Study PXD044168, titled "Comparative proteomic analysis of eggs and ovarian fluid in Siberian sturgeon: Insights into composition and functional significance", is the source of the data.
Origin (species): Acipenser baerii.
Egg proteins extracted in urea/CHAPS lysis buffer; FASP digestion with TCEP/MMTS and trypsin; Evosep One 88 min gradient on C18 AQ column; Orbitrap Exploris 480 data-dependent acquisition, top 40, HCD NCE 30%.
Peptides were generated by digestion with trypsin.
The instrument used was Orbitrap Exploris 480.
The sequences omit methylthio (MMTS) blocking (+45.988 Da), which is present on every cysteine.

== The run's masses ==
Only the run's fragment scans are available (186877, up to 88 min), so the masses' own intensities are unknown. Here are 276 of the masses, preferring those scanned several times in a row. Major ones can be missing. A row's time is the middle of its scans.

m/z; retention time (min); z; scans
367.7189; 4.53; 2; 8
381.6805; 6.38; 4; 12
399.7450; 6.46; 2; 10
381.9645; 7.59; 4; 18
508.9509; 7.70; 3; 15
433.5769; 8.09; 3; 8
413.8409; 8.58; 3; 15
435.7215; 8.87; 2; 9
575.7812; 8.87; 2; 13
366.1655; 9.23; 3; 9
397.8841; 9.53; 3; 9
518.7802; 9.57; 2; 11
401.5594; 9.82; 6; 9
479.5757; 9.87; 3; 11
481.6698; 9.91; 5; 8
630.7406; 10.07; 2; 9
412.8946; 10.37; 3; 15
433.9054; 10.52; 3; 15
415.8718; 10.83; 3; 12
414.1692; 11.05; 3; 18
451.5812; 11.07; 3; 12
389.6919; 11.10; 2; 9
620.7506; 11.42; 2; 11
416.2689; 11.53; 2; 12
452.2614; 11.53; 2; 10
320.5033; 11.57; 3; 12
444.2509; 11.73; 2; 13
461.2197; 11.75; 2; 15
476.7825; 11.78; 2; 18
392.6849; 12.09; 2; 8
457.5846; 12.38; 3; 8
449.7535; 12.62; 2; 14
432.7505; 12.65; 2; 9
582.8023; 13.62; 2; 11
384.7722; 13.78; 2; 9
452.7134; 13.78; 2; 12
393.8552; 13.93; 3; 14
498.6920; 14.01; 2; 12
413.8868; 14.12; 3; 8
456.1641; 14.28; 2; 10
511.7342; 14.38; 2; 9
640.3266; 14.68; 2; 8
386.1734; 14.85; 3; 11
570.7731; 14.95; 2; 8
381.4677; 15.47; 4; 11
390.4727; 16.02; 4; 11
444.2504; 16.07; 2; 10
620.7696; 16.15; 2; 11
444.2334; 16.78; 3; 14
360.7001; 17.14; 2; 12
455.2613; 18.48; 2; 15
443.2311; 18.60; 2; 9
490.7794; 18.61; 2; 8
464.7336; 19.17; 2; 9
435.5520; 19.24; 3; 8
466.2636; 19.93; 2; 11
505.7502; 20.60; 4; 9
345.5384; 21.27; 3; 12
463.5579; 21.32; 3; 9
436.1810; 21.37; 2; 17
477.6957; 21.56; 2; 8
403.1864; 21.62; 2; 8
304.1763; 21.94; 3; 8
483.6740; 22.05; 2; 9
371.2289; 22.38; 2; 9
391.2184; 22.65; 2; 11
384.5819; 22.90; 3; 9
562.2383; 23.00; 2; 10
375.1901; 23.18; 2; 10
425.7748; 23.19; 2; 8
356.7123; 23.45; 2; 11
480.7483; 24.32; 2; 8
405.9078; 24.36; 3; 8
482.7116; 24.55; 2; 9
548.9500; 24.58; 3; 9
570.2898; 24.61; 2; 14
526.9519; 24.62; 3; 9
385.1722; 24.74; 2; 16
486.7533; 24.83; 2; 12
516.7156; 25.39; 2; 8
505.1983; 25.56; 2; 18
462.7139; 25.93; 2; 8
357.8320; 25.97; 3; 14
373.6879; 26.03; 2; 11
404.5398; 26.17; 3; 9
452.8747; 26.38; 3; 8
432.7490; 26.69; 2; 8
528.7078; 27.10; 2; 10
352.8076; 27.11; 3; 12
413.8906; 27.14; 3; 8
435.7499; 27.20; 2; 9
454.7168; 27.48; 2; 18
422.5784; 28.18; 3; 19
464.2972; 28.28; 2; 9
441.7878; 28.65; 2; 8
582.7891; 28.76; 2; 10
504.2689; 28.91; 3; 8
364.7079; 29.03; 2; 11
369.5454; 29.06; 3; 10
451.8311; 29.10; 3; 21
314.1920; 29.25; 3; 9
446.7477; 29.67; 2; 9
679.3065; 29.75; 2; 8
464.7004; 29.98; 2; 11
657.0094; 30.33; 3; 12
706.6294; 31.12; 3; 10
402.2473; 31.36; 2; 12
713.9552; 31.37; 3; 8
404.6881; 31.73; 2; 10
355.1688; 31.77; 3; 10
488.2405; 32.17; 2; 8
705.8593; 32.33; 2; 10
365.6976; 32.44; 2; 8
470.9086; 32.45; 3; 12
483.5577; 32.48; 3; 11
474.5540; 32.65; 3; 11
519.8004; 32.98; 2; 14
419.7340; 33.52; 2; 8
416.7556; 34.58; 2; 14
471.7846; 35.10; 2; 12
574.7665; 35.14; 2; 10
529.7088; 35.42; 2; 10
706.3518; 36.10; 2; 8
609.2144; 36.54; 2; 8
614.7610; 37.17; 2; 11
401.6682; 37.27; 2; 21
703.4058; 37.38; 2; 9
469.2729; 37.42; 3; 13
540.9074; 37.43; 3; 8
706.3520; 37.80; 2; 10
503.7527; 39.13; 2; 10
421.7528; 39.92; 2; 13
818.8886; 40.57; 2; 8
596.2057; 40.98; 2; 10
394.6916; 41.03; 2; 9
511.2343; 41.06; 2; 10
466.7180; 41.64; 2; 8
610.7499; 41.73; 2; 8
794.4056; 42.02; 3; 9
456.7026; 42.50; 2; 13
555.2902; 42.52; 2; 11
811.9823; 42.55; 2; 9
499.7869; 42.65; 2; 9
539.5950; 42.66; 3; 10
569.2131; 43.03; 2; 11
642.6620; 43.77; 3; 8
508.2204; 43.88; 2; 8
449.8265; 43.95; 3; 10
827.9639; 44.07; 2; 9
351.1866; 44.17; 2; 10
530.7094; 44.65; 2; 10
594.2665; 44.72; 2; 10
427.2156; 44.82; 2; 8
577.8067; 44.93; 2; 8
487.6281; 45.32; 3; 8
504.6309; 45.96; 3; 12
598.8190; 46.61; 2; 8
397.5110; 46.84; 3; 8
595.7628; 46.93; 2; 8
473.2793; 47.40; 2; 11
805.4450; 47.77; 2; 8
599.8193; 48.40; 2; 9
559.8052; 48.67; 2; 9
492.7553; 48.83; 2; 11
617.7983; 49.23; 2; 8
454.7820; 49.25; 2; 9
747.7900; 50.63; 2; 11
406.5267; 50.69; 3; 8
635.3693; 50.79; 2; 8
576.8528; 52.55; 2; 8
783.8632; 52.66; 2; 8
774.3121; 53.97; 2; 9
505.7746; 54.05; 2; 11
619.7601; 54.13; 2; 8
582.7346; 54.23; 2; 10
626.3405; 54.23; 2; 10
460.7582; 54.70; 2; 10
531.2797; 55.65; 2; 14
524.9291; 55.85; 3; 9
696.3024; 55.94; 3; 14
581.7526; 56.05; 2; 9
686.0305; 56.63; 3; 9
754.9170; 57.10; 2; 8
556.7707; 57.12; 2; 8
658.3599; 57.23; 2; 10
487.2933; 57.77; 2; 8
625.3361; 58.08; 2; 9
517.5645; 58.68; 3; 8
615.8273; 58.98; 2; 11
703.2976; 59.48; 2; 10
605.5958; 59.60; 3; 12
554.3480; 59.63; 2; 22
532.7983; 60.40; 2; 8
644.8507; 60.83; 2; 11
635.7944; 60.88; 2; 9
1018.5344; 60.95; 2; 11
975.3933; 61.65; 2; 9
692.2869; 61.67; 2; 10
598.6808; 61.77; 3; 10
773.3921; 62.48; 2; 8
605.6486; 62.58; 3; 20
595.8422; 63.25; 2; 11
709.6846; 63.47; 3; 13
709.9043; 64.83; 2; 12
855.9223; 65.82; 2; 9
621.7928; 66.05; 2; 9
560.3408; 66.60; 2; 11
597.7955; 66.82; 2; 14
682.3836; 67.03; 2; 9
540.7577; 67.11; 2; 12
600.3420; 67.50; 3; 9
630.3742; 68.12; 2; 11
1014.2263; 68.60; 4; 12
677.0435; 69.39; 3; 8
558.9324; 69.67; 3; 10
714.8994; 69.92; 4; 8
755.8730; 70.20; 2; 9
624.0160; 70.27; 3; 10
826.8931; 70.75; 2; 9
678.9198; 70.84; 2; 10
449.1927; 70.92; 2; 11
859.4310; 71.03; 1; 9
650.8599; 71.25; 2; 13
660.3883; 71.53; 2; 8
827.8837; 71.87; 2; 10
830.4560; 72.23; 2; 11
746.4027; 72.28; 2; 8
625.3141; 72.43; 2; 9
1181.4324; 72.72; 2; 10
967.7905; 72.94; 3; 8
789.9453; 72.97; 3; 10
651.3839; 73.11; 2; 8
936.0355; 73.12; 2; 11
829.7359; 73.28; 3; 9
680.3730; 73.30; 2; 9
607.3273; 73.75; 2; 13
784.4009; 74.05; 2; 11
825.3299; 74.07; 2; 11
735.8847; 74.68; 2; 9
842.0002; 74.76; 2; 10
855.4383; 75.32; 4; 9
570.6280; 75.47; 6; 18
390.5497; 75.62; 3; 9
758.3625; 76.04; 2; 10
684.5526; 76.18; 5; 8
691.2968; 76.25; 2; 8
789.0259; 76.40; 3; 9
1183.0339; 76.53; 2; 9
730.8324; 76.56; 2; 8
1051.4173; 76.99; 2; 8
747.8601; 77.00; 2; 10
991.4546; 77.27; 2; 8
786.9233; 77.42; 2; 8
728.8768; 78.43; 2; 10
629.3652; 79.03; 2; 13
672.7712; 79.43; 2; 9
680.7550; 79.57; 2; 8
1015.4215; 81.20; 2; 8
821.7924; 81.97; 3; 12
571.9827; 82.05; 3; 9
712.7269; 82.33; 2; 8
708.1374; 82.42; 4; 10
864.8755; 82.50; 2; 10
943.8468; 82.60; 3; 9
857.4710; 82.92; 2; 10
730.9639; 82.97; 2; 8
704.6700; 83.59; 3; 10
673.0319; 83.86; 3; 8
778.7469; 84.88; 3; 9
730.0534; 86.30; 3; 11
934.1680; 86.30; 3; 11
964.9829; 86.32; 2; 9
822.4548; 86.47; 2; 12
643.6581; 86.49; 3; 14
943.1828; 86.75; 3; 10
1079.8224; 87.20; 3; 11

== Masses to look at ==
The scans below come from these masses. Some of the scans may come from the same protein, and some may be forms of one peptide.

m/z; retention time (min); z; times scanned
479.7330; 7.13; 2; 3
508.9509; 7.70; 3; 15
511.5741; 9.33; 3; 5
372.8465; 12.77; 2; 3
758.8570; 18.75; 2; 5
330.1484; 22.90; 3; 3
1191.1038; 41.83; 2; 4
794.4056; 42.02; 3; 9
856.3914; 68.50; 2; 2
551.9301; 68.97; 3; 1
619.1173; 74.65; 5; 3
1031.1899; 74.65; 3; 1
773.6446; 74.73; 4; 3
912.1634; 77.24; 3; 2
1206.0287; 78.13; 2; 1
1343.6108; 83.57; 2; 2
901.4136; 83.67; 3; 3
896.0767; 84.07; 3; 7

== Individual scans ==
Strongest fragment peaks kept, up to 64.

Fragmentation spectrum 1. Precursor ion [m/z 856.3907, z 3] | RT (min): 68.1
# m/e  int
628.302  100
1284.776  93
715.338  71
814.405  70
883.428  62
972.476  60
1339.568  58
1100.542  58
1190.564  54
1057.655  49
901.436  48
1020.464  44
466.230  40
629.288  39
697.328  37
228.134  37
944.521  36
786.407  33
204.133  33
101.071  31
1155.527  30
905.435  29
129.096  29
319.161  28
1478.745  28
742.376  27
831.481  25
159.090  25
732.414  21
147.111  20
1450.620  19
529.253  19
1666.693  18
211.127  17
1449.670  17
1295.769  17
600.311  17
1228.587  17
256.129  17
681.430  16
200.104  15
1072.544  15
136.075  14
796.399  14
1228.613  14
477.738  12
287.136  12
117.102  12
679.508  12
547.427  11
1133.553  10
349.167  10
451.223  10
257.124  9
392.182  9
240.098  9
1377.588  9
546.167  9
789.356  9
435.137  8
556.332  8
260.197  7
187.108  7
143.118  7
Interpreted peaks: y1 = 147.111; y2 = 204.133; y3 = 319.161; y4 = 466.230; y5 = 629.288; y6 = 742.376; y7 = 905.435; y8 = 1020.464; y9 = 1133.553; y10 = 1190.564; y11 = 1339.568; y14 = 1666.693; b6 = 628.302; b7 = 715.338; b8 = 814.405; b9 = 901.436; b9++ = 451.223; b10 = 972.476; b11 = 1100.542; b12 = 1228.587; b13 = 1377.588; y2-NH3 = 187.108; y12-NH3 = 1450.620; y13-H2O++ = 789.356; b7-H2O = 697.328; b7-H2O++ = 349.167; b8-H2O = 796.399; b9-H2O = 883.428; b10-H2O++ = 477.738; a6 = 600.311; a8 = 786.407; a11 = 1072.544; internal AQ = 200.104; internal QQ = 257.124; internal SAQ = 287.136; internal LDY = 392.182; internal CGLD = 435.137; immonium Q = 101.071; immonium Y = 136.075
Peptide call: RADEGVSVSAQQCGLDYLYFDGK
How sure: very strong, 99%
Could also be: nothing close
Protein: a variant or close relative of Vitellogenin (E1AW13, Acipenser baerii)

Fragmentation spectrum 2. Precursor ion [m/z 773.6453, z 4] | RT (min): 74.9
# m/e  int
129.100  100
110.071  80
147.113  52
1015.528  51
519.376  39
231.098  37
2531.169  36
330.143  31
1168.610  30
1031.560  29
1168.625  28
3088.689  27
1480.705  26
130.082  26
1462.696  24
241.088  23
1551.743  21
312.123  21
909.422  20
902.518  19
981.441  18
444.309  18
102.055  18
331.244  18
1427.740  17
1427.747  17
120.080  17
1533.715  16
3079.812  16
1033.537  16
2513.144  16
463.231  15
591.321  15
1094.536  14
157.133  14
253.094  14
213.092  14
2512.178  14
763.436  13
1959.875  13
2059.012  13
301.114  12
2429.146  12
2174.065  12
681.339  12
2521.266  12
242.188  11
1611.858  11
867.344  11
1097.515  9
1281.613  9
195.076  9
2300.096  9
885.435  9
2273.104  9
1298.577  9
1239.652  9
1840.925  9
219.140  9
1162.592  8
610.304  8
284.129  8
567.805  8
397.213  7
Interpreted peaks: y1 = 147.113; y4 = 444.309; y8 = 902.518; y9 = 1031.560; y10 = 1168.625; y11 = 1239.652; y13 = 1427.740; y15 = 1611.858; y17 = 1840.925; y19 = 2059.012; y20 = 2174.065; y23 = 2521.266; b9 = 1033.537; b13 = 1480.705; b14 = 1551.743; y2-H2O = 242.188; b3-H2O = 312.123; b7-H2O = 763.436; b9-H2O = 1015.528; b10-H2O = 1162.592; b13-H2O = 1462.696; b14-H2O = 1533.715; b23-H2O = 2531.169; a1 = 102.055; a2 = 231.098; internal HD = 253.094; internal AND = 301.114; internal PLHD = 463.231; internal PLHDFA = 681.339; immonium H = 110.071; immonium F = 120.080
Peptide call: EEALKPLHDFANDAISTAHEEETVLALK
How sure: strong, 90%
Could also be: nothing close
Protein: a variant or close relative of Vitellogenin (E1AW13, Acipenser baerii)

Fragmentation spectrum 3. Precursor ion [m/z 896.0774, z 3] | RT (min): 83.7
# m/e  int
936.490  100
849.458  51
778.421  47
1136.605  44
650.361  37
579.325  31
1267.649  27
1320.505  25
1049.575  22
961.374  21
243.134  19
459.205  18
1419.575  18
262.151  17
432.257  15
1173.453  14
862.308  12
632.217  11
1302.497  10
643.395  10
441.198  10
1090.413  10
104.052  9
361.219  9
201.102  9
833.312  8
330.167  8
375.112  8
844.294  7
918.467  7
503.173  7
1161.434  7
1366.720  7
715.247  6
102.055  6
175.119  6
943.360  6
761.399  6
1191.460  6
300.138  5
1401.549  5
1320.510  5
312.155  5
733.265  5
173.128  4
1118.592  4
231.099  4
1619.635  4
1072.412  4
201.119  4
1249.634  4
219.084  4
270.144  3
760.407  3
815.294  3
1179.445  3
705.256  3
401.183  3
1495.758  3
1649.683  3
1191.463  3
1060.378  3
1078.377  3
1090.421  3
Interpreted peaks: y1 = 175.119; y2 = 262.151; y3 = 361.219; y4 = 432.257; y5 = 579.325; y6 = 650.361; y7 = 778.421; y8 = 849.458; y9 = 936.490; y10 = 1049.575; y11 = 1136.605; y12 = 1267.649; y13 = 1366.720; y14 = 1495.758; b2 = 243.134; b3 = 330.167; b4 = 459.205; b6 = 705.256; b7 = 833.312; b8 = 961.374; b9 = 1090.421; b10 = 1191.463; b11 = 1320.510; b12 = 1419.575; y7-H2O = 760.407; y7-NH3 = 761.399; y11-H2O = 1118.592; y12-H2O = 1249.634; b3-H2O = 312.155; b4-H2O = 441.198; b8-H2O = 943.360; b9-H2O = 1072.412; b10-H2O = 1173.453; b11-H2O = 1302.497; b14-H2O = 1619.635; internal ET = 231.099; internal PCQQ = 503.173; internal PCQQE = 632.217; internal PCQQET = 733.265; immonium E = 102.055; immonium M = 104.052
Peptide call: IESEPCQQETEVMSLSAQAFAVSR
How sure: very strong, 99%
Could also be: nothing close
Protein: a variant or close relative of Vitellogenin (E1AW13, Acipenser baerii)

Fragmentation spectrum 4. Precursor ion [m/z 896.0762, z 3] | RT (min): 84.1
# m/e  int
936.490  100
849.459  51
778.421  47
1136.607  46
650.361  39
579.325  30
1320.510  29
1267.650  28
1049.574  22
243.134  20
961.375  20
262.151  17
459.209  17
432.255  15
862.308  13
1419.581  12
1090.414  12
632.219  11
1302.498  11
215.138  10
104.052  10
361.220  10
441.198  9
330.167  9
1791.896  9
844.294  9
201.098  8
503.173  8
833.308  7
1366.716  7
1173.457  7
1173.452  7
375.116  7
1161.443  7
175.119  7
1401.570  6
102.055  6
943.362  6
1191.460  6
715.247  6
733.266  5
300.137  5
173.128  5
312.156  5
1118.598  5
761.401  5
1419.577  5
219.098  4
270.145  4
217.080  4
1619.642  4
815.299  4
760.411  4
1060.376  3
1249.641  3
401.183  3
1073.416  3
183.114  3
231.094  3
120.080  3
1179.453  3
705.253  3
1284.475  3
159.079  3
Same precursor as scan 3 and at about the same time. Recurring here: scan 3's y6, y7, y8, y9, y10, y11, y12 and y13.
Interpreted peaks: y1 = 175.119; y2 = 262.151; y3 = 361.220; y4 = 432.255; y5 = 579.325; y6 = 650.361; y7 = 778.421; y8 = 849.459; y9 = 936.490; y10 = 1049.574; y11 = 1136.607; y12 = 1267.650; y13 = 1366.716; b2 = 243.134; b3 = 330.167; b4 = 459.209; b6 = 705.253; b8 = 961.375; b9 = 1090.414; b10 = 1191.460; b11 = 1320.510; b12 = 1419.577; y7-H2O = 760.411; y7-NH3 = 761.401; y11-H2O = 1118.598; y12-H2O = 1249.641; b3-H2O = 312.156; b4-H2O = 441.198; b7-H2O = 815.299; b8-H2O = 943.362; b10-H2O = 1173.457; b11-H2O = 1302.498; b12-H2O = 1401.570; b14-H2O = 1619.642; a2 = 215.138; internal ES = 217.080; internal PCQ = 375.116; internal PCQQ = 503.173; internal PCQQE = 632.219; internal PCQQET = 733.266; immonium E = 102.055; immonium M = 104.052; immonium F = 120.080
Peptide call: IESEPCQQETEVMSLSAQAFAVSR
How sure: very strong, 99%
Could also be: nothing close
Protein: a variant or close relative of Vitellogenin (E1AW13, Acipenser baerii)

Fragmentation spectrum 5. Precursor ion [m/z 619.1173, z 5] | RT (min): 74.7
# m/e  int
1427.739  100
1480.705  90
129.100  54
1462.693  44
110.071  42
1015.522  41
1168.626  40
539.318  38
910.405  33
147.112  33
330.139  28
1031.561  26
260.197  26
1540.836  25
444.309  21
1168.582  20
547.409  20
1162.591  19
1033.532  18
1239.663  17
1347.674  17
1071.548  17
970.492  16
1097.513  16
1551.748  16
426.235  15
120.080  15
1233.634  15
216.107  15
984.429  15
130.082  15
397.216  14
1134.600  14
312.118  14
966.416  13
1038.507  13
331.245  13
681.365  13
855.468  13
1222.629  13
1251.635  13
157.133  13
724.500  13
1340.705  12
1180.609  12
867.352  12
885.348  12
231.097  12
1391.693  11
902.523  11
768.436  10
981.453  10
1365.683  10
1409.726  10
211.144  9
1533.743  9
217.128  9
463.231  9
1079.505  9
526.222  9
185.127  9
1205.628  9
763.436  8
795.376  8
The same neutral mass as scan 2, in a different charge state and at about the same time. Shared peaks include that scan's b13, b14, y1, y8, y9, y10, y11 and y13.
Interpreted peaks: y1 = 147.112; y2 = 260.197; y8 = 902.523; y9 = 1031.561; y10 = 1168.626; y11 = 1239.663; y12 = 1340.705; y13 = 1427.739; y14 = 1540.836; b9 = 1033.532; b10 = 1180.609; b11 = 1251.635; b12 = 1365.683; b13 = 1480.705; b14 = 1551.748; y11-NH3 = 1222.629; y13-H2O = 1409.726; b3-H2O = 312.118; b7-H2O = 763.436; b9-H2O = 1015.522; b10-H2O = 1162.591; b11-H2O = 1233.634; b12-H2O = 1347.674; b13-H2O = 1462.693; b14-H2O = 1533.743; a2 = 231.097; internal AL-CO = 157.133; internal AL = 185.127; internal PL = 211.144; internal PLHD = 463.231; immonium H = 110.071; immonium F = 120.080
Peptide call: EEALKPLHDFANDAISTAHEEETVLALK
How sure: very strong, 99%
Could also be: nothing close
Protein: a variant or close relative of Vitellogenin (E1AW13, Acipenser baerii)

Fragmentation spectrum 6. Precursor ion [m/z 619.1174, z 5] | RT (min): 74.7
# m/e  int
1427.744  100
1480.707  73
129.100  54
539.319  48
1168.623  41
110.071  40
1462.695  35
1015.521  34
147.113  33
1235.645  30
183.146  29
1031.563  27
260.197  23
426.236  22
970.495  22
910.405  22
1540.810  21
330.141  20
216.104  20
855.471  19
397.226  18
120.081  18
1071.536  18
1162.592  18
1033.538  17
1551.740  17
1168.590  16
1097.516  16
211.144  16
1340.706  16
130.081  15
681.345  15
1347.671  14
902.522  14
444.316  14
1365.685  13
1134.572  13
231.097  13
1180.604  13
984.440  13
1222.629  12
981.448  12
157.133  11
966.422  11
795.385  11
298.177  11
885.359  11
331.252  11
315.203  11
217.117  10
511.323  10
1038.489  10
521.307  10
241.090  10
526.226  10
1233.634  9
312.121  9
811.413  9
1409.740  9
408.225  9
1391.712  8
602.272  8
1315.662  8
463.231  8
Same precursor as scan 5 and at about the same time. Shared peaks include that scan's y1, y2, y8, y9, y10, y12, y13 and y14.
Interpreted peaks: y1 = 147.113; y2 = 260.197; y4 = 444.316; y8 = 902.522; y9 = 1031.563; y10 = 1168.623; y12 = 1340.706; y13 = 1427.744; y14 = 1540.810; b9 = 1033.538; b10 = 1180.604; b12 = 1365.685; b13 = 1480.707; b14 = 1551.740; y11-NH3 = 1222.629; y13-H2O = 1409.740; b3-H2O = 312.121; b9-H2O = 1015.521; b10-H2O = 1162.592; b11-H2O = 1233.634; b12-H2O = 1347.671; b13-H2O = 1462.695; a2 = 231.097; internal PL = 211.144; internal PLHD = 463.231; immonium H = 110.071; immonium F = 120.081
Peptide call: EEALKPLHDFANDAISTAHEEETVLALK
How sure: strong, 90%
Could also be: nothing close
Protein: a variant or close relative of Vitellogenin (E1AW13, Acipenser baerii)

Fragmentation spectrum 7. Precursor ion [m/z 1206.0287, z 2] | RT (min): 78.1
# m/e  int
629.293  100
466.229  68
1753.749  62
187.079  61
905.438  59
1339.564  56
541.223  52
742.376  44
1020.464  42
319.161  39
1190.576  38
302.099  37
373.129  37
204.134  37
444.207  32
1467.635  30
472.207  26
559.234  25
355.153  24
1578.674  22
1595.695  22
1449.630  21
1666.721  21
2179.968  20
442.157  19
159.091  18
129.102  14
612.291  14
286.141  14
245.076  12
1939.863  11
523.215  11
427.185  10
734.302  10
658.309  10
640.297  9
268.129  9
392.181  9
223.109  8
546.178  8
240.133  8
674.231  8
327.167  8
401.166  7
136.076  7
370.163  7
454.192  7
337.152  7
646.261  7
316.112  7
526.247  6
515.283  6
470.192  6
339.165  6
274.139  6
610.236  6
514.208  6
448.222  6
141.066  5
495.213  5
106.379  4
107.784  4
Relative to scan 1, the neutral mass is about 156.11 Da lighter. Recurring here: scan 1's y4, y5, y6, y7, y8, y10, y11 and y14. Moved by the same mass: that scan's b7 to 559.234 (b6 here), b8 to 658.309 (b7 here).
Interpreted peaks: y2 = 204.134; y3 = 319.161; y4 = 466.229; y5 = 629.293; y6 = 742.376; y7 = 905.438; y8 = 1020.464; y10 = 1190.576; y11 = 1339.564; y12 = 1467.635; y13 = 1595.695; y14 = 1666.721; y15 = 1753.749; y17 = 1939.863; b3 = 316.112; b4 = 373.129; b5 = 472.207; b6 = 559.234; b7 = 658.309; y1-H2O = 129.102; y4-H2O = 448.222; y12-H2O = 1449.630; y13-NH3 = 1578.674; b5-H2O = 454.192; b6-H2O = 541.223; b7-H2O = 640.297; a5 = 444.207; internal DE = 245.076; internal EGV-H2O = 268.129; internal SVS = 274.139; internal EGV = 286.141; internal DEG = 302.099; internal LDY = 392.181; internal DEGV = 401.166; immonium Y = 136.076
Peptide call: ADEGVSVSAQQCGLDYLYFDGK
How sure: very strong, 99%
Could also be: nothing close
Protein: a variant or close relative of Vitellogenin (E1AW13, Acipenser baerii)

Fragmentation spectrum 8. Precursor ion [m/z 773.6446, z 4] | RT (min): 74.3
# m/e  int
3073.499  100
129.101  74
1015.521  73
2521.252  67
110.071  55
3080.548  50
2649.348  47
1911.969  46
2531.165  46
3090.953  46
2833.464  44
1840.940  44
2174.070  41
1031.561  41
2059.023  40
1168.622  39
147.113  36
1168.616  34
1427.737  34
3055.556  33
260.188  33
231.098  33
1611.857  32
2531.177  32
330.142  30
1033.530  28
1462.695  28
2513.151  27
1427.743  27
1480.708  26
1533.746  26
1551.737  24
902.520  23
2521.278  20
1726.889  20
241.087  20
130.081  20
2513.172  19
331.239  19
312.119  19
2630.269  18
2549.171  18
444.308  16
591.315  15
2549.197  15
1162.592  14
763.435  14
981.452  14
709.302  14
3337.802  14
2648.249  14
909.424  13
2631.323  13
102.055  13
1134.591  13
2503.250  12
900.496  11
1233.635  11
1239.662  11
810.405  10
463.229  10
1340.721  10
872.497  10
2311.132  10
The same neutral mass as scan 5, at another charge and at about the same time. Recurring here: that scan's b14, y1, y8, y9, y10, y11, y12 and y13.
Interpreted peaks: y1 = 147.113; y3 = 331.239; y8 = 902.520; y9 = 1031.561; y10 = 1168.622; y11 = 1239.662; y12 = 1340.721; y13 = 1427.737; y15 = 1611.857; y16 = 1726.889; y17 = 1840.940; y18 = 1911.969; y19 = 2059.023; y20 = 2174.070; y21 = 2311.132; y23 = 2521.252; y24 = 2649.348; y26 = 2833.464; b9 = 1033.530; b13 = 1480.708; b14 = 1551.737; b23 = 2549.171; b24 = 2648.249; y1-H2O = 129.101; y23-H2O = 2503.250; y24-H2O = 2631.323; b3-H2O = 312.119; b7-H2O = 763.435; b8-H2O = 900.496; b9-H2O = 1015.521; b10-H2O = 1162.592; b11-H2O = 1233.635; b13-H2O = 1462.695; b14-H2O = 1533.746; b23-H2O = 2531.165; a1 = 102.055; a2 = 231.098; internal PLHD = 463.229; immonium H = 110.071
Peptide call: EEALKPLHDFANDAISTAHEEETVLALK
How sure: very strong, 99%
Could also be: nothing close
Protein: a variant or close relative of Vitellogenin (E1AW13, Acipenser baerii)

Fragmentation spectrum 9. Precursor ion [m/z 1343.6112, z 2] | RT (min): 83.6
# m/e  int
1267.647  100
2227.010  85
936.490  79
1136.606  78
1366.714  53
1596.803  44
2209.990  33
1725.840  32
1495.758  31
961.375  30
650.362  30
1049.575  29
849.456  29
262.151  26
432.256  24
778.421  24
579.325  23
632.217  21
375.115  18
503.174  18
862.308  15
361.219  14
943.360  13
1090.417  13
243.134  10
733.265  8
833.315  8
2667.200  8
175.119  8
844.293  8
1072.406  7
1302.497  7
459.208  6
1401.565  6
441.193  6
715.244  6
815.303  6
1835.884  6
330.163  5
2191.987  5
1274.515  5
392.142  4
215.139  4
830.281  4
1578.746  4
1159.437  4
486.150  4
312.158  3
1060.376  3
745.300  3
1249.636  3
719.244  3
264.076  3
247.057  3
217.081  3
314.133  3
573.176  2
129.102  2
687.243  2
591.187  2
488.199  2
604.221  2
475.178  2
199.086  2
Same neutral mass as scan 4, in a different charge state and at about the same time. The peaks in common include that scan's y6, y7, y8, y9, y10, y11, y12 and y13.
Interpreted peaks: y1 = 175.119; y2 = 262.151; y3 = 361.219; y4 = 432.256; y5 = 579.325; y6 = 650.362; y7 = 778.421; y8 = 849.456; y9 = 936.490; y10 = 1049.575; y11 = 1136.606; y12 = 1267.647; y13 = 1366.714; y14 = 1495.758; y15 = 1596.803; y16 = 1725.840; b2 = 243.134; b3 = 330.163; b4 = 459.208; b7 = 833.315; b8 = 961.375; b9 = 1090.417; y12-H2O = 1249.636; y17-H2O = 1835.884; y20-H2O = 2209.990; b3-H2O = 312.158; b4-H2O = 441.193; b6-H2O = 687.243; b7-H2O = 815.303; b8-H2O = 943.360; b9-H2O = 1072.406; b11-H2O = 1302.497; b12-H2O = 1401.565; a2 = 215.139; internal ES = 217.081; internal PC = 247.057; internal SEP = 314.133; internal PCQ = 375.115; internal QETE = 488.199; internal PCQQ = 503.174; internal PCQQE = 632.217; internal PCQQET = 733.265
Peptide call: IESEPCQQETEVMSLSAQAFAVSR
How sure: strong, 95%
Could also be: nothing close
Protein: a variant or close relative of Vitellogenin (E1AW13, Acipenser baerii)

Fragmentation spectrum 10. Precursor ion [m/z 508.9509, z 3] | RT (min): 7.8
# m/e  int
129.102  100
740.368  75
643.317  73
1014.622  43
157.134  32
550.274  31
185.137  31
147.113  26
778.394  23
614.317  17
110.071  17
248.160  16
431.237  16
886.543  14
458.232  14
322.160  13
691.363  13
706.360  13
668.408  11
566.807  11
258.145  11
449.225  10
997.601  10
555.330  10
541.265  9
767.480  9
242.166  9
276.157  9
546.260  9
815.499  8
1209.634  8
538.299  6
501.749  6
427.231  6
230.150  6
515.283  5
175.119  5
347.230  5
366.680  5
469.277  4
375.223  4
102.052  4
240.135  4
Interpreted peaks: y1 = 147.113; y2 = 276.157; y3 = 375.223; y7 = 691.363; y8 = 778.394; y9++ = 458.232; y10++ = 501.749; y11++ = 550.274; y12++ = 614.317; y1-H2O = 129.102; y2-H2O = 258.145; y9-H2O++ = 449.225; y11-H2O++ = 541.265; y12-H2O = 1209.634; b12-H2O++ = 566.807; a2 = 157.134; immonium H = 110.071
Peptide call: IALKPSHSSGATVEK
How sure: very strong, 99%
Could also be: nothing close
Protein: a variant or close relative of Vitellogenin (E1AW13, Acipenser baerii)
Further peaks fit a co-eluting peptide: KANQIIVTK [z=2] - y2 = 248.160; y3 = 347.230; b6 = 668.408; b7 = 767.480; y7 = 815.499

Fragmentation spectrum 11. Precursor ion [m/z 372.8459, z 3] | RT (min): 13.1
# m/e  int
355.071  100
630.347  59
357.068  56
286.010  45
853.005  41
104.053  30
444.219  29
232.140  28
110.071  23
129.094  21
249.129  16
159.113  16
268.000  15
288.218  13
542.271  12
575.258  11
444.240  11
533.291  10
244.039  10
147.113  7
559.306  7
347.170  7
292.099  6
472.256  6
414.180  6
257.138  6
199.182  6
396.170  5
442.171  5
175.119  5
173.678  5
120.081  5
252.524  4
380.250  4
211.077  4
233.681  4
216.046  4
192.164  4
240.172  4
Interpreted peaks: y1 = 175.119; y2 = 232.140; y3 = 347.170; y4 = 444.219; y5 = 575.258; b4 = 542.271; immonium M = 104.053; immonium H = 110.071; immonium F = 120.081
Peptide call: KEFHMPDGR
How sure: very strong, 98%
Could also be: nothing close
Protein: a variant or close relative of Vitellogenin (E1AW13, Acipenser baerii)

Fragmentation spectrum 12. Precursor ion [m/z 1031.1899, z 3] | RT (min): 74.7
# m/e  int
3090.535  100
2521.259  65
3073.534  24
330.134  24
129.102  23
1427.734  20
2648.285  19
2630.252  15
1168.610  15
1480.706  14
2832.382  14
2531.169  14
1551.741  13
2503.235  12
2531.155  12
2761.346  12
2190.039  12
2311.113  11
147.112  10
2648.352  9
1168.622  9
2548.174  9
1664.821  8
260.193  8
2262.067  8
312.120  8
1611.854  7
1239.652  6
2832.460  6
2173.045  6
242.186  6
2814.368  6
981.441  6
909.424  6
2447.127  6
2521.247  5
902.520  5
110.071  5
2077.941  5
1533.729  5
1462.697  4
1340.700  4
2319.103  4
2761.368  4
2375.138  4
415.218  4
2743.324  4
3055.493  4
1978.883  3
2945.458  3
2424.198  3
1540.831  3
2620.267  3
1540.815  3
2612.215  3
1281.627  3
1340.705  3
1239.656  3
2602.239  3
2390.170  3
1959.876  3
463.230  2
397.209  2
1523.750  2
Same neutral mass as scan 8, at another charge and at about the same time. The peaks in common include scan 8's y8, y10, y11, y12, y13, y15, y21 and y23.
Interpreted peaks: y1 = 147.112; y2 = 260.193; y8 = 902.520; y10 = 1168.622; y11 = 1239.656; y12 = 1340.705; y13 = 1427.734; y14 = 1540.815; y15 = 1611.854; y21 = 2311.113; y22 = 2424.198; y23 = 2521.259; b3 = 330.134; b13 = 1480.706; b14 = 1551.741; b15 = 1664.821; b20 = 2190.039; b21 = 2319.103; b25 = 2761.346; b26 = 2832.382; b27 = 2945.458; y1-H2O = 129.102; y2-H2O = 242.186; y23-H2O = 2503.235; b3-H2O = 312.120; b13-H2O = 1462.697; b14-H2O = 1533.729; b20-NH3 = 2173.045; b23-H2O = 2531.169; b24-H2O = 2630.252; b25-H2O = 2743.324; b26-H2O = 2814.368; a14 = 1523.750; internal PLHD = 463.230; immonium H = 110.071
Peptide call: EEALKPLHDFANDAISTAHEEETVLALK
How sure: very strong, 99%
Could also be: nothing close
Protein: a variant or close relative of Vitellogenin (E1AW13, Acipenser baerii)

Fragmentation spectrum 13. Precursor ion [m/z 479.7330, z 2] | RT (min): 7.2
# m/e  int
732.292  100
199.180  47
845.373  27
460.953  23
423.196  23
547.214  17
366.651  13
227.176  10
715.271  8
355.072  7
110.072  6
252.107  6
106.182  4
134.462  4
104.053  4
Interpreted peaks: y4 = 547.214; y6 = 732.292; y6++ = 366.651; y7 = 845.373; y7++ = 423.196; b2 = 227.176; y6-NH3 = 715.271; a2 = 199.180; immonium H = 110.072
Peptide call: IIGQHNCK
How sure: strong, 90%
Could also be: nothing close
Protein: a variant or close relative of Vitellogenin (E1AW13, Acipenser baerii)

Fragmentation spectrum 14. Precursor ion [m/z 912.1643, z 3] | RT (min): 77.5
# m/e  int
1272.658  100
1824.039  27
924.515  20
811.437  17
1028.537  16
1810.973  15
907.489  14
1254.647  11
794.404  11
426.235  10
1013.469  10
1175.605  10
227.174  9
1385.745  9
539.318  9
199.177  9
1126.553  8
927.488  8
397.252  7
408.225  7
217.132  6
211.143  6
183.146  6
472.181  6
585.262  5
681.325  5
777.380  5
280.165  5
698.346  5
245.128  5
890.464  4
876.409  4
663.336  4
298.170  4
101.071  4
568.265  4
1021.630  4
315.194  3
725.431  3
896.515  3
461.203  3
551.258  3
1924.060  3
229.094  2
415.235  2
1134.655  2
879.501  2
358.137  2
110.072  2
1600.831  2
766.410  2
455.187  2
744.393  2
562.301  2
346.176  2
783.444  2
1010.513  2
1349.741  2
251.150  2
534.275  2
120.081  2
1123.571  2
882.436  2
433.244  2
Interpreted peaks: y3 = 397.252; y7 = 725.431; y9 = 927.488; y10 = 1028.537; y11 = 1175.605; y12 = 1272.658; y13 = 1385.745; y15 = 1600.831; y17 = 1810.973; y18 = 1924.060; y23++ = 1254.647; b2 = 227.174; b7 = 811.437; b8 = 924.515; b10 = 1134.655; b12 = 1349.741; b7-NH3 = 794.404; b8-NH3 = 907.489; a8 = 896.515; internal IP = 211.143; internal PF-CO = 217.132; internal NN = 229.094; internal PF = 245.128; internal IH = 251.150; internal PFT = 346.176; internal NNE = 358.137; internal PLSQ = 426.235; internal PFTD = 461.203; internal NNNE = 472.181; internal PLSQL = 539.318; immonium Q = 101.071; immonium H = 110.072; immonium F = 120.081
Peptide call: LLINNNEIPLSQLPFTDSSGAIHIK
How sure: strong, 90%
Could also be: nothing close
Protein: a variant or close relative of Vitellogenin (E1AW13, Acipenser baerii)

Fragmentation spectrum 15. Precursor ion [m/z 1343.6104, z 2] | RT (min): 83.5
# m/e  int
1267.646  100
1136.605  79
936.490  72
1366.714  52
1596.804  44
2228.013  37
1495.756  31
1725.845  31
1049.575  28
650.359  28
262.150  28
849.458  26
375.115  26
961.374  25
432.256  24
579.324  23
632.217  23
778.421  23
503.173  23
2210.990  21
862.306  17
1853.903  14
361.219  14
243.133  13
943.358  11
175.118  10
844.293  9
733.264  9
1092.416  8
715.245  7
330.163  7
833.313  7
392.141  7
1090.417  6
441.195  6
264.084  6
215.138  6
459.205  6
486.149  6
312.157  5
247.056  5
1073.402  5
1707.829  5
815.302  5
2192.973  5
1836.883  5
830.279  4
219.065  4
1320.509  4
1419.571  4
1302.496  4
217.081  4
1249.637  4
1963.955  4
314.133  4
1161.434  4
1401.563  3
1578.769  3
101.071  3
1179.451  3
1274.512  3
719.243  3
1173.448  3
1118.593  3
The same neutral mass as scan 4, at another charge. Recurring here: scan 4's y6, y7, y8, y9, y10, y11, y12 and y13.
Interpreted peaks: y1 = 175.118; y2 = 262.150; y3 = 361.219; y4 = 432.256; y5 = 579.324; y6 = 650.359; y7 = 778.421; y8 = 849.458; y9 = 936.490; y10 = 1049.575; y11 = 1136.605; y12 = 1267.646; y13 = 1366.714; y14 = 1495.756; y15 = 1596.804; y16 = 1725.845; y17 = 1853.903; y20 = 2228.013; b2 = 243.133; b3 = 330.163; b4 = 459.205; b7 = 833.313; b8 = 961.374; b9 = 1090.417; b11 = 1320.509; b12 = 1419.571; y11-H2O = 1118.593; y12-H2O = 1249.637; y16-H2O = 1707.829; y17-NH3 = 1836.883; y18-H2O = 1963.955; y20-NH3 = 2210.990; b3-H2O = 312.157; b4-H2O = 441.195; b7-H2O = 815.302; b8-H2O = 943.358; b10-H2O = 1173.448; b11-H2O = 1302.496; b12-H2O = 1401.563; a2 = 215.138; internal ES = 217.081; internal PC = 247.056; internal SEP = 314.133; internal PCQ = 375.115; internal PCQQ = 503.173; internal PCQQE = 632.217; internal PCQQET = 733.264; immonium Q = 101.071
Peptide call: IESEPCQQETEVMSLSAQAFAVSR
How sure: very strong, 99%
Could also be: nothing close
Protein: a variant or close relative of Vitellogenin (E1AW13, Acipenser baerii)

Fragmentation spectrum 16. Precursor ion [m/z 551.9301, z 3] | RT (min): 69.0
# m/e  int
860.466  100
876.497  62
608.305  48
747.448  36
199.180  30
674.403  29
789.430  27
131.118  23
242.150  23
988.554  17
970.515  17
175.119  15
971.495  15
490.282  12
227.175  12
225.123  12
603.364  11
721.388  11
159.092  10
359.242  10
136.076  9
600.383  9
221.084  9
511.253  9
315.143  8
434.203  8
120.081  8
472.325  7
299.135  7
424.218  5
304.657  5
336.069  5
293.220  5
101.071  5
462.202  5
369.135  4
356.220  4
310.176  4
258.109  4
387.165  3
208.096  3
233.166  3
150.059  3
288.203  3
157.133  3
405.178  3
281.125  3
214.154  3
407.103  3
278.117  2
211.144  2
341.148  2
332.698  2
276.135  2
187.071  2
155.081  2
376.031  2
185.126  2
Interpreted peaks: y2 = 310.176; y3 = 424.218; y4 = 511.253; y5 = 608.305; y5++ = 304.657; y6 = 721.388; b2 = 315.143; immonium Q = 101.071; immonium Y = 136.076; immonium W = 159.092
Peptide call: WQVCADAILPSNYK
How sure: strong, 90%
Could also be: nothing close
Protein: a variant or close relative of Vitellogenin (E1AW13, Acipenser baerii)

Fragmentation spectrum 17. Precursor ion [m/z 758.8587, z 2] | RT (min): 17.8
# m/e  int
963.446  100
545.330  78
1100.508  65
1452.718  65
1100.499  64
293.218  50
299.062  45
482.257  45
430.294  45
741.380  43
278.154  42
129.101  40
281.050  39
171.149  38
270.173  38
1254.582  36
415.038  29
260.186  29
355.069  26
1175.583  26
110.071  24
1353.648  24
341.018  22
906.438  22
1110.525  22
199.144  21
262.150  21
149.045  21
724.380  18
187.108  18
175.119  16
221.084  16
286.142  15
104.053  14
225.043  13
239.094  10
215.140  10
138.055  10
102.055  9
Interpreted peaks: y2 = 278.154; y9 = 963.446; y10 = 1100.508; b2 = 199.144; b7 = 724.380; b11 = 1110.525; y1-H2O = 129.101; y12-CH4SO = 1254.582; y13-CH4SO = 1353.648; a2 = 171.149; immonium E = 102.055; immonium M = 104.053; immonium H = 110.071
Peptide call: VVAM(ox)HGLAEADEMK
How sure: very strong, 99%
Could also be: nothing close
Protein: a variant or close relative of Vitellogenin (E1AW13, Acipenser baerii)

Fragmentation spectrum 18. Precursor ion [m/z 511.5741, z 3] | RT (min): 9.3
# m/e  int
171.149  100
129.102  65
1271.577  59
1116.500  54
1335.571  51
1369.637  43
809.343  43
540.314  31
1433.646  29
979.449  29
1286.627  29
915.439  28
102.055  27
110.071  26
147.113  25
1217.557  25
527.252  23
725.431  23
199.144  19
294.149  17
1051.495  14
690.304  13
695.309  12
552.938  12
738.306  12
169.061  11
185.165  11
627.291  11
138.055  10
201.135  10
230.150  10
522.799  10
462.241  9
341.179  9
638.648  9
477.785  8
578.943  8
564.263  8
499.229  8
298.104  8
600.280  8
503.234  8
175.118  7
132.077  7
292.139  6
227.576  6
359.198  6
Against scan 17, the neutral mass is about 16.00 Da heavier. Recurring here: scan 17's b2. Shifted by that mass: scan 17's y2 to 294.149, y9 to 979.449, y10 to 1116.500.
Interpreted peaks: y1 = 147.113; y2 = 294.149; y6 = 738.306; y7 = 809.343; y9 = 979.449; y10 = 1116.500; y13 = 1433.646; b2 = 199.144; y1-H2O = 129.102; y2-CH4SO = 230.150; y9-CH4SO = 915.439; a2 = 171.149; immonium E = 102.055; immonium H = 110.071
Peptide call: VVAM(ox)HGLAEADEM(ox)K
How sure: very strong, 99%
Could also be: nothing close
Protein: a variant or close relative of Vitellogenin (E1AW13, Acipenser baerii)

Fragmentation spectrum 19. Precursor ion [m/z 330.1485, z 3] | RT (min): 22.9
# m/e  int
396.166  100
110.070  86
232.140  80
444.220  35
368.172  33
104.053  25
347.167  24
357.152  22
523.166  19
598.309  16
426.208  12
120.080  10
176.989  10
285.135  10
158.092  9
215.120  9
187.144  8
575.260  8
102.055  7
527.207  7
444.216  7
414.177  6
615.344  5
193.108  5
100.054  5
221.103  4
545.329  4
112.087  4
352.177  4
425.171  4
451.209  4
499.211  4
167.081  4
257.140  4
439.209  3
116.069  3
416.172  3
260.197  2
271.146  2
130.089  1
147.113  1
Against scan 11, this peptide measures about 128.09 Da lighter. Recurring here: scan 11's y2, y3, y4 and y5. Moved by the same mass: that scan's b4 to 414.177 (b3 here).
Interpreted peaks: y2 = 232.140; y3 = 347.167; y4 = 444.220; y5 = 575.260; b3 = 414.177; y1-NH3 = 158.092; y4-H2O = 426.208; b3-H2O = 396.166; b4-H2O = 527.207; a1 = 102.055; internal FH-CO = 257.140; internal FH = 285.135; internal FHM = 416.172; immonium M = 104.053; immonium H = 110.070; immonium R-NH3 = 112.087; immonium F = 120.080
Peptide call: EFHMPDGR
How sure: strong, 95%
Could also be: nothing close
Protein: a variant or close relative of Vitellogenin (E1AW13, Acipenser baerii)

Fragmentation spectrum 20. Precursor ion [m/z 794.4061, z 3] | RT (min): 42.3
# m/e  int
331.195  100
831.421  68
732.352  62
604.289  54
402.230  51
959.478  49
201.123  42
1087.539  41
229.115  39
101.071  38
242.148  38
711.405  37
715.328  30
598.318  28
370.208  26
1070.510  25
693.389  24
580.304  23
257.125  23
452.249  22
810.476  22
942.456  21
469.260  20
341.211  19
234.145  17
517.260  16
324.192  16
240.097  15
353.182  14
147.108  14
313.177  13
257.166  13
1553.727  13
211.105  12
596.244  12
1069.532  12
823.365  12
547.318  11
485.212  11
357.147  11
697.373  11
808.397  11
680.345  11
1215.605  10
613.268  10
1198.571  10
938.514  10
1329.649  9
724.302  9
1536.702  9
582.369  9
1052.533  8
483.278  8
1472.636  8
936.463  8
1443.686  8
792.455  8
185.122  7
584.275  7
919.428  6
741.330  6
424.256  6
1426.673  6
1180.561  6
Interpreted peaks: y2 = 234.145; y3 = 331.195; y4 = 402.230; y5 = 517.260; y6 = 604.289; y7 = 732.352; y8 = 831.421; y9 = 959.478; y10 = 1087.539; y11 = 1215.605; y12 = 1329.649; y13 = 1443.686; b2 = 229.115; b5 = 598.318; b6 = 711.405; b7 = 810.476; b8 = 938.514; y7-NH3 = 715.328; y9-NH3 = 942.456; y10-H2O = 1069.532; y10-NH3 = 1070.510; y11-NH3 = 1198.571; y13-NH3 = 1426.673; y14-H2O = 1553.727; b2-H2O = 211.105; b3-H2O = 324.192; b4-H2O = 452.249; b5-H2O = 580.304; b6-H2O = 693.389; b7-H2O = 792.455; a2 = 201.123; internal LQ = 242.148; internal QQ = 257.125; internal LQQ = 370.208; internal QNNQ = 485.212; immonium Q = 101.071
Peptide call: EVLQQLVQNNQQQVQSDAPSK
How sure: very strong, 99%
Could also be: nothing close
Protein: a variant or close relative of Vitellogenin (E1AW13, Acipenser baerii)

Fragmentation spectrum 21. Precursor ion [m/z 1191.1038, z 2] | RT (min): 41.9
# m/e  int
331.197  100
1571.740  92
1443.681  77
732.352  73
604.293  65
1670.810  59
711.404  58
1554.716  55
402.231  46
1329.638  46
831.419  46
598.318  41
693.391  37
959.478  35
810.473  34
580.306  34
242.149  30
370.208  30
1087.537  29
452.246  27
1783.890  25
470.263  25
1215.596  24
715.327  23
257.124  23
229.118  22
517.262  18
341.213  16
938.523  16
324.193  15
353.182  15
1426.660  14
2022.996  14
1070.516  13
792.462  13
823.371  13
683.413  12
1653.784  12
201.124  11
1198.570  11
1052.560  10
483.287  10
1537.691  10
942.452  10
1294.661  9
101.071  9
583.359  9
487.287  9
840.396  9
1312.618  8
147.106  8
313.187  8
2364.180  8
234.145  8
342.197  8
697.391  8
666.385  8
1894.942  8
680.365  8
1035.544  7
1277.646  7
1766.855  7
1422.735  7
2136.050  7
Same neutral mass as scan 20, at another charge and at about the same time. Recurring here: scan 20's y6, y7, y8, y9, y10, y11, y12 and y13.
Interpreted peaks: y2 = 234.145; y3 = 331.197; y4 = 402.231; y5 = 517.262; y6 = 604.293; y7 = 732.352; y8 = 831.419; y9 = 959.478; y10 = 1087.537; y11 = 1215.596; y12 = 1329.638; y13 = 1443.681; y14 = 1571.740; y15 = 1670.810; y16 = 1783.890; b2 = 229.118; b4 = 470.263; b5 = 598.318; b6 = 711.404; b7 = 810.473; b8 = 938.523; b12 = 1422.735; y3-H2O = 313.187; y7-NH3 = 715.327; y9-NH3 = 942.452; y10-NH3 = 1070.516; y11-NH3 = 1198.570; y12-NH3 = 1312.618; y13-NH3 = 1426.660; y14-NH3 = 1554.716; y15-NH3 = 1653.784; y16-NH3 = 1766.855; y18-NH3 = 2022.996; y19-NH3 = 2136.050; b3-H2O = 324.193; b4-H2O = 452.246; b5-H2O = 580.306; b6-H2O = 693.391; b7-H2O = 792.462; b9-NH3 = 1035.544; b11-NH3 = 1277.646; a2 = 201.124; a6 = 683.413; internal LQ = 242.149; internal QQ = 257.124; internal LQQ = 370.208; immonium Q = 101.071
Peptide call: EVLQQLVQNNQQQVQSDAPSK
How sure: very strong, 99%
Could also be: nothing close
Protein: a variant or close relative of Vitellogenin (E1AW13, Acipenser baerii)

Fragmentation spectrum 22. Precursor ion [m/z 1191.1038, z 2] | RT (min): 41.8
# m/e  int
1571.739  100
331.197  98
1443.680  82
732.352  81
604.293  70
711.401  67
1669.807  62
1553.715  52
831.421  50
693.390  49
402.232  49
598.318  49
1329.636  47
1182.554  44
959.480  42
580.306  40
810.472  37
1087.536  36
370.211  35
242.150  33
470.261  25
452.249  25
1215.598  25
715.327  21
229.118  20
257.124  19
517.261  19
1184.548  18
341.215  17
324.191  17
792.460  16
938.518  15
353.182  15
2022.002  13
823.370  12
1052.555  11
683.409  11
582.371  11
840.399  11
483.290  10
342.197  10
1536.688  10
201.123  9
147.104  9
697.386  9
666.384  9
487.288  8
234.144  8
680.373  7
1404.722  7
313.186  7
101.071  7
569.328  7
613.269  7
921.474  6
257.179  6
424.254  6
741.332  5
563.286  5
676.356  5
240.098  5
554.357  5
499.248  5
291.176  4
Same precursor as scan 21 and at about the same time. Shared peaks include scan 21's y7, y8, y9, y10, y11, y12, y13 and y14.
Interpreted peaks: y2 = 234.144; y3 = 331.197; y4 = 402.232; y5 = 517.261; y6 = 604.293; y7 = 732.352; y8 = 831.421; y9 = 959.480; y10 = 1087.536; y11 = 1215.598; y12 = 1329.636; y13 = 1443.680; y14 = 1571.739; b2 = 229.118; b4 = 470.261; b5 = 598.318; b6 = 711.401; b7 = 810.472; y3-H2O = 313.186; y5-H2O = 499.248; y7-NH3 = 715.327; y14-H2O = 1553.715; y18-H2O = 2022.002; b3-H2O = 324.191; b4-H2O = 452.249; b5-H2O = 580.306; b6-H2O = 693.390; b7-H2O = 792.460; b12-H2O = 1404.722; a2 = 201.123; a6 = 683.409; internal LQ = 242.150; internal QQ = 257.124; internal VLQ = 341.215; internal LQQ = 370.211; internal LQQL = 483.290; immonium Q = 101.071
Peptide call: EVLQQLVQNNQQQVQSDAPSK
How sure: very strong, 99%
Could also be: nothing close
Protein: a variant or close relative of Vitellogenin (E1AW13, Acipenser baerii)

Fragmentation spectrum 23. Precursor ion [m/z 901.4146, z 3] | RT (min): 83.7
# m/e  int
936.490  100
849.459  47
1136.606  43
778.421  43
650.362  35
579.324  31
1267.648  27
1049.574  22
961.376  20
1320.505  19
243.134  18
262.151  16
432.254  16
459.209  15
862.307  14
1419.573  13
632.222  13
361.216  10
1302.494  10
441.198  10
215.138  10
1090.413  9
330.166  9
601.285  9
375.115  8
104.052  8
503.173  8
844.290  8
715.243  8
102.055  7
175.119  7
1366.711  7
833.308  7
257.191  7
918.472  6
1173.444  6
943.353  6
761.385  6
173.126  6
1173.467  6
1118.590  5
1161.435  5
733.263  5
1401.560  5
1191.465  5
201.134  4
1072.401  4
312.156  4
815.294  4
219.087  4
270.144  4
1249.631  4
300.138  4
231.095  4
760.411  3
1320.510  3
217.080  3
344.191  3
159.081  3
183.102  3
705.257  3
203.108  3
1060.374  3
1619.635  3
Compared with scan 3, this peptide measures about 16.01 Da heavier. Recurring here: scan 3's y4, y5, y6, y7, y8, y9, y10 and y11.
Interpreted peaks: y1 = 175.119; y2 = 262.151; y3 = 361.216; y4 = 432.254; y5 = 579.324; y6 = 650.362; y7 = 778.421; y8 = 849.459; y9 = 936.490; y10 = 1049.574; y11 = 1136.606; b2 = 243.134; b3 = 330.166; b4 = 459.209; b6 = 705.257; b8 = 961.376; b9 = 1090.413; b10 = 1191.465; b11 = 1320.510; b12 = 1419.573; y3-NH3 = 344.191; y7-H2O = 760.411; y9-H2O = 918.472; y11-H2O = 1118.590; b3-H2O = 312.156; b4-H2O = 441.198; b9-H2O = 1072.401; b10-H2O = 1173.444; b11-H2O = 1302.494; b12-H2O = 1401.560; a2 = 215.138; internal ES = 217.080; internal PCQ = 375.115; internal PCQQ = 503.173; internal PCQQET = 733.263; immonium E = 102.055; immonium M = 104.052
Peptide call: IESEPCQQETEVM(ox)SLSAQAFAVSR
How sure: strong, 90%
Could also be: nothing close
Protein: a variant or close relative of Vitellogenin (E1AW13, Acipenser baerii)

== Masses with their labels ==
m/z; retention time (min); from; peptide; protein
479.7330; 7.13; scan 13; IIGQHNCK; a variant or close relative of Vitellogenin (E1AW13)
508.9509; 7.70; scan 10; IALKPSHSSGATVEK; a variant or close relative of Vitellogenin (E1AW13)
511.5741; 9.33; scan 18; VVAM(ox)HGLAEADEM(ox)K; a variant or close relative of Vitellogenin (E1AW13)
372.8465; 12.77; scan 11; KEFHMPDGR; a variant or close relative of Vitellogenin (E1AW13)
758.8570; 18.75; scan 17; VVAM(ox)HGLAEADEMK; a variant or close relative of Vitellogenin (E1AW13)
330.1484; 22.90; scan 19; EFHMPDGR; a variant or close relative of Vitellogenin (E1AW13)
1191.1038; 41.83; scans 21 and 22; EVLQQLVQNNQQQVQSDAPSK; a variant or close relative of Vitellogenin (E1AW13)
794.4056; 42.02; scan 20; EVLQQLVQNNQQQVQSDAPSK; a variant or close relative of Vitellogenin (E1AW13)
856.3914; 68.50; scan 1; RADEGVSVSAQQCGLDYLYFDGK; a variant or close relative of Vitellogenin (E1AW13)
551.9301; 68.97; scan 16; WQVCADAILPSNYK; a variant or close relative of Vitellogenin (E1AW13)
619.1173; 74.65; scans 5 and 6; EEALKPLHDFANDAISTAHEEETVLALK; a variant or close relative of Vitellogenin (E1AW13)
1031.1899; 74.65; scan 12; EEALKPLHDFANDAISTAHEEETVLALK; a variant or close relative of Vitellogenin (E1AW13)
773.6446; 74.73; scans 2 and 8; EEALKPLHDFANDAISTAHEEETVLALK; a variant or close relative of Vitellogenin (E1AW13)
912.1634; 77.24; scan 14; LLINNNEIPLSQLPFTDSSGAIHIK; a variant or close relative of Vitellogenin (E1AW13)
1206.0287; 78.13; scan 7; ADEGVSVSAQQCGLDYLYFDGK; a variant or close relative of Vitellogenin (E1AW13)
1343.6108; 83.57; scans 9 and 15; IESEPCQQETEVMSLSAQAFAVSR; a variant or close relative of Vitellogenin (E1AW13)
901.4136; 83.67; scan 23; IESEPCQQETEVM(ox)SLSAQAFAVSR; a variant or close relative of Vitellogenin (E1AW13)
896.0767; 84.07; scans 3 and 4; IESEPCQQETEVMSLSAQAFAVSR; a variant or close relative of Vitellogenin (E1AW13)

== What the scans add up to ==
- Scans 1, 2, 3, 4, 5, 6, 7, 8, 9, 10, 11, 12, 13, 14, 15, 16, 17, 18, 19, 20, 21, 22 and 23: 12 peptides of Vitellogenin (E1AW13, Acipenser baerii) or of its close relatives.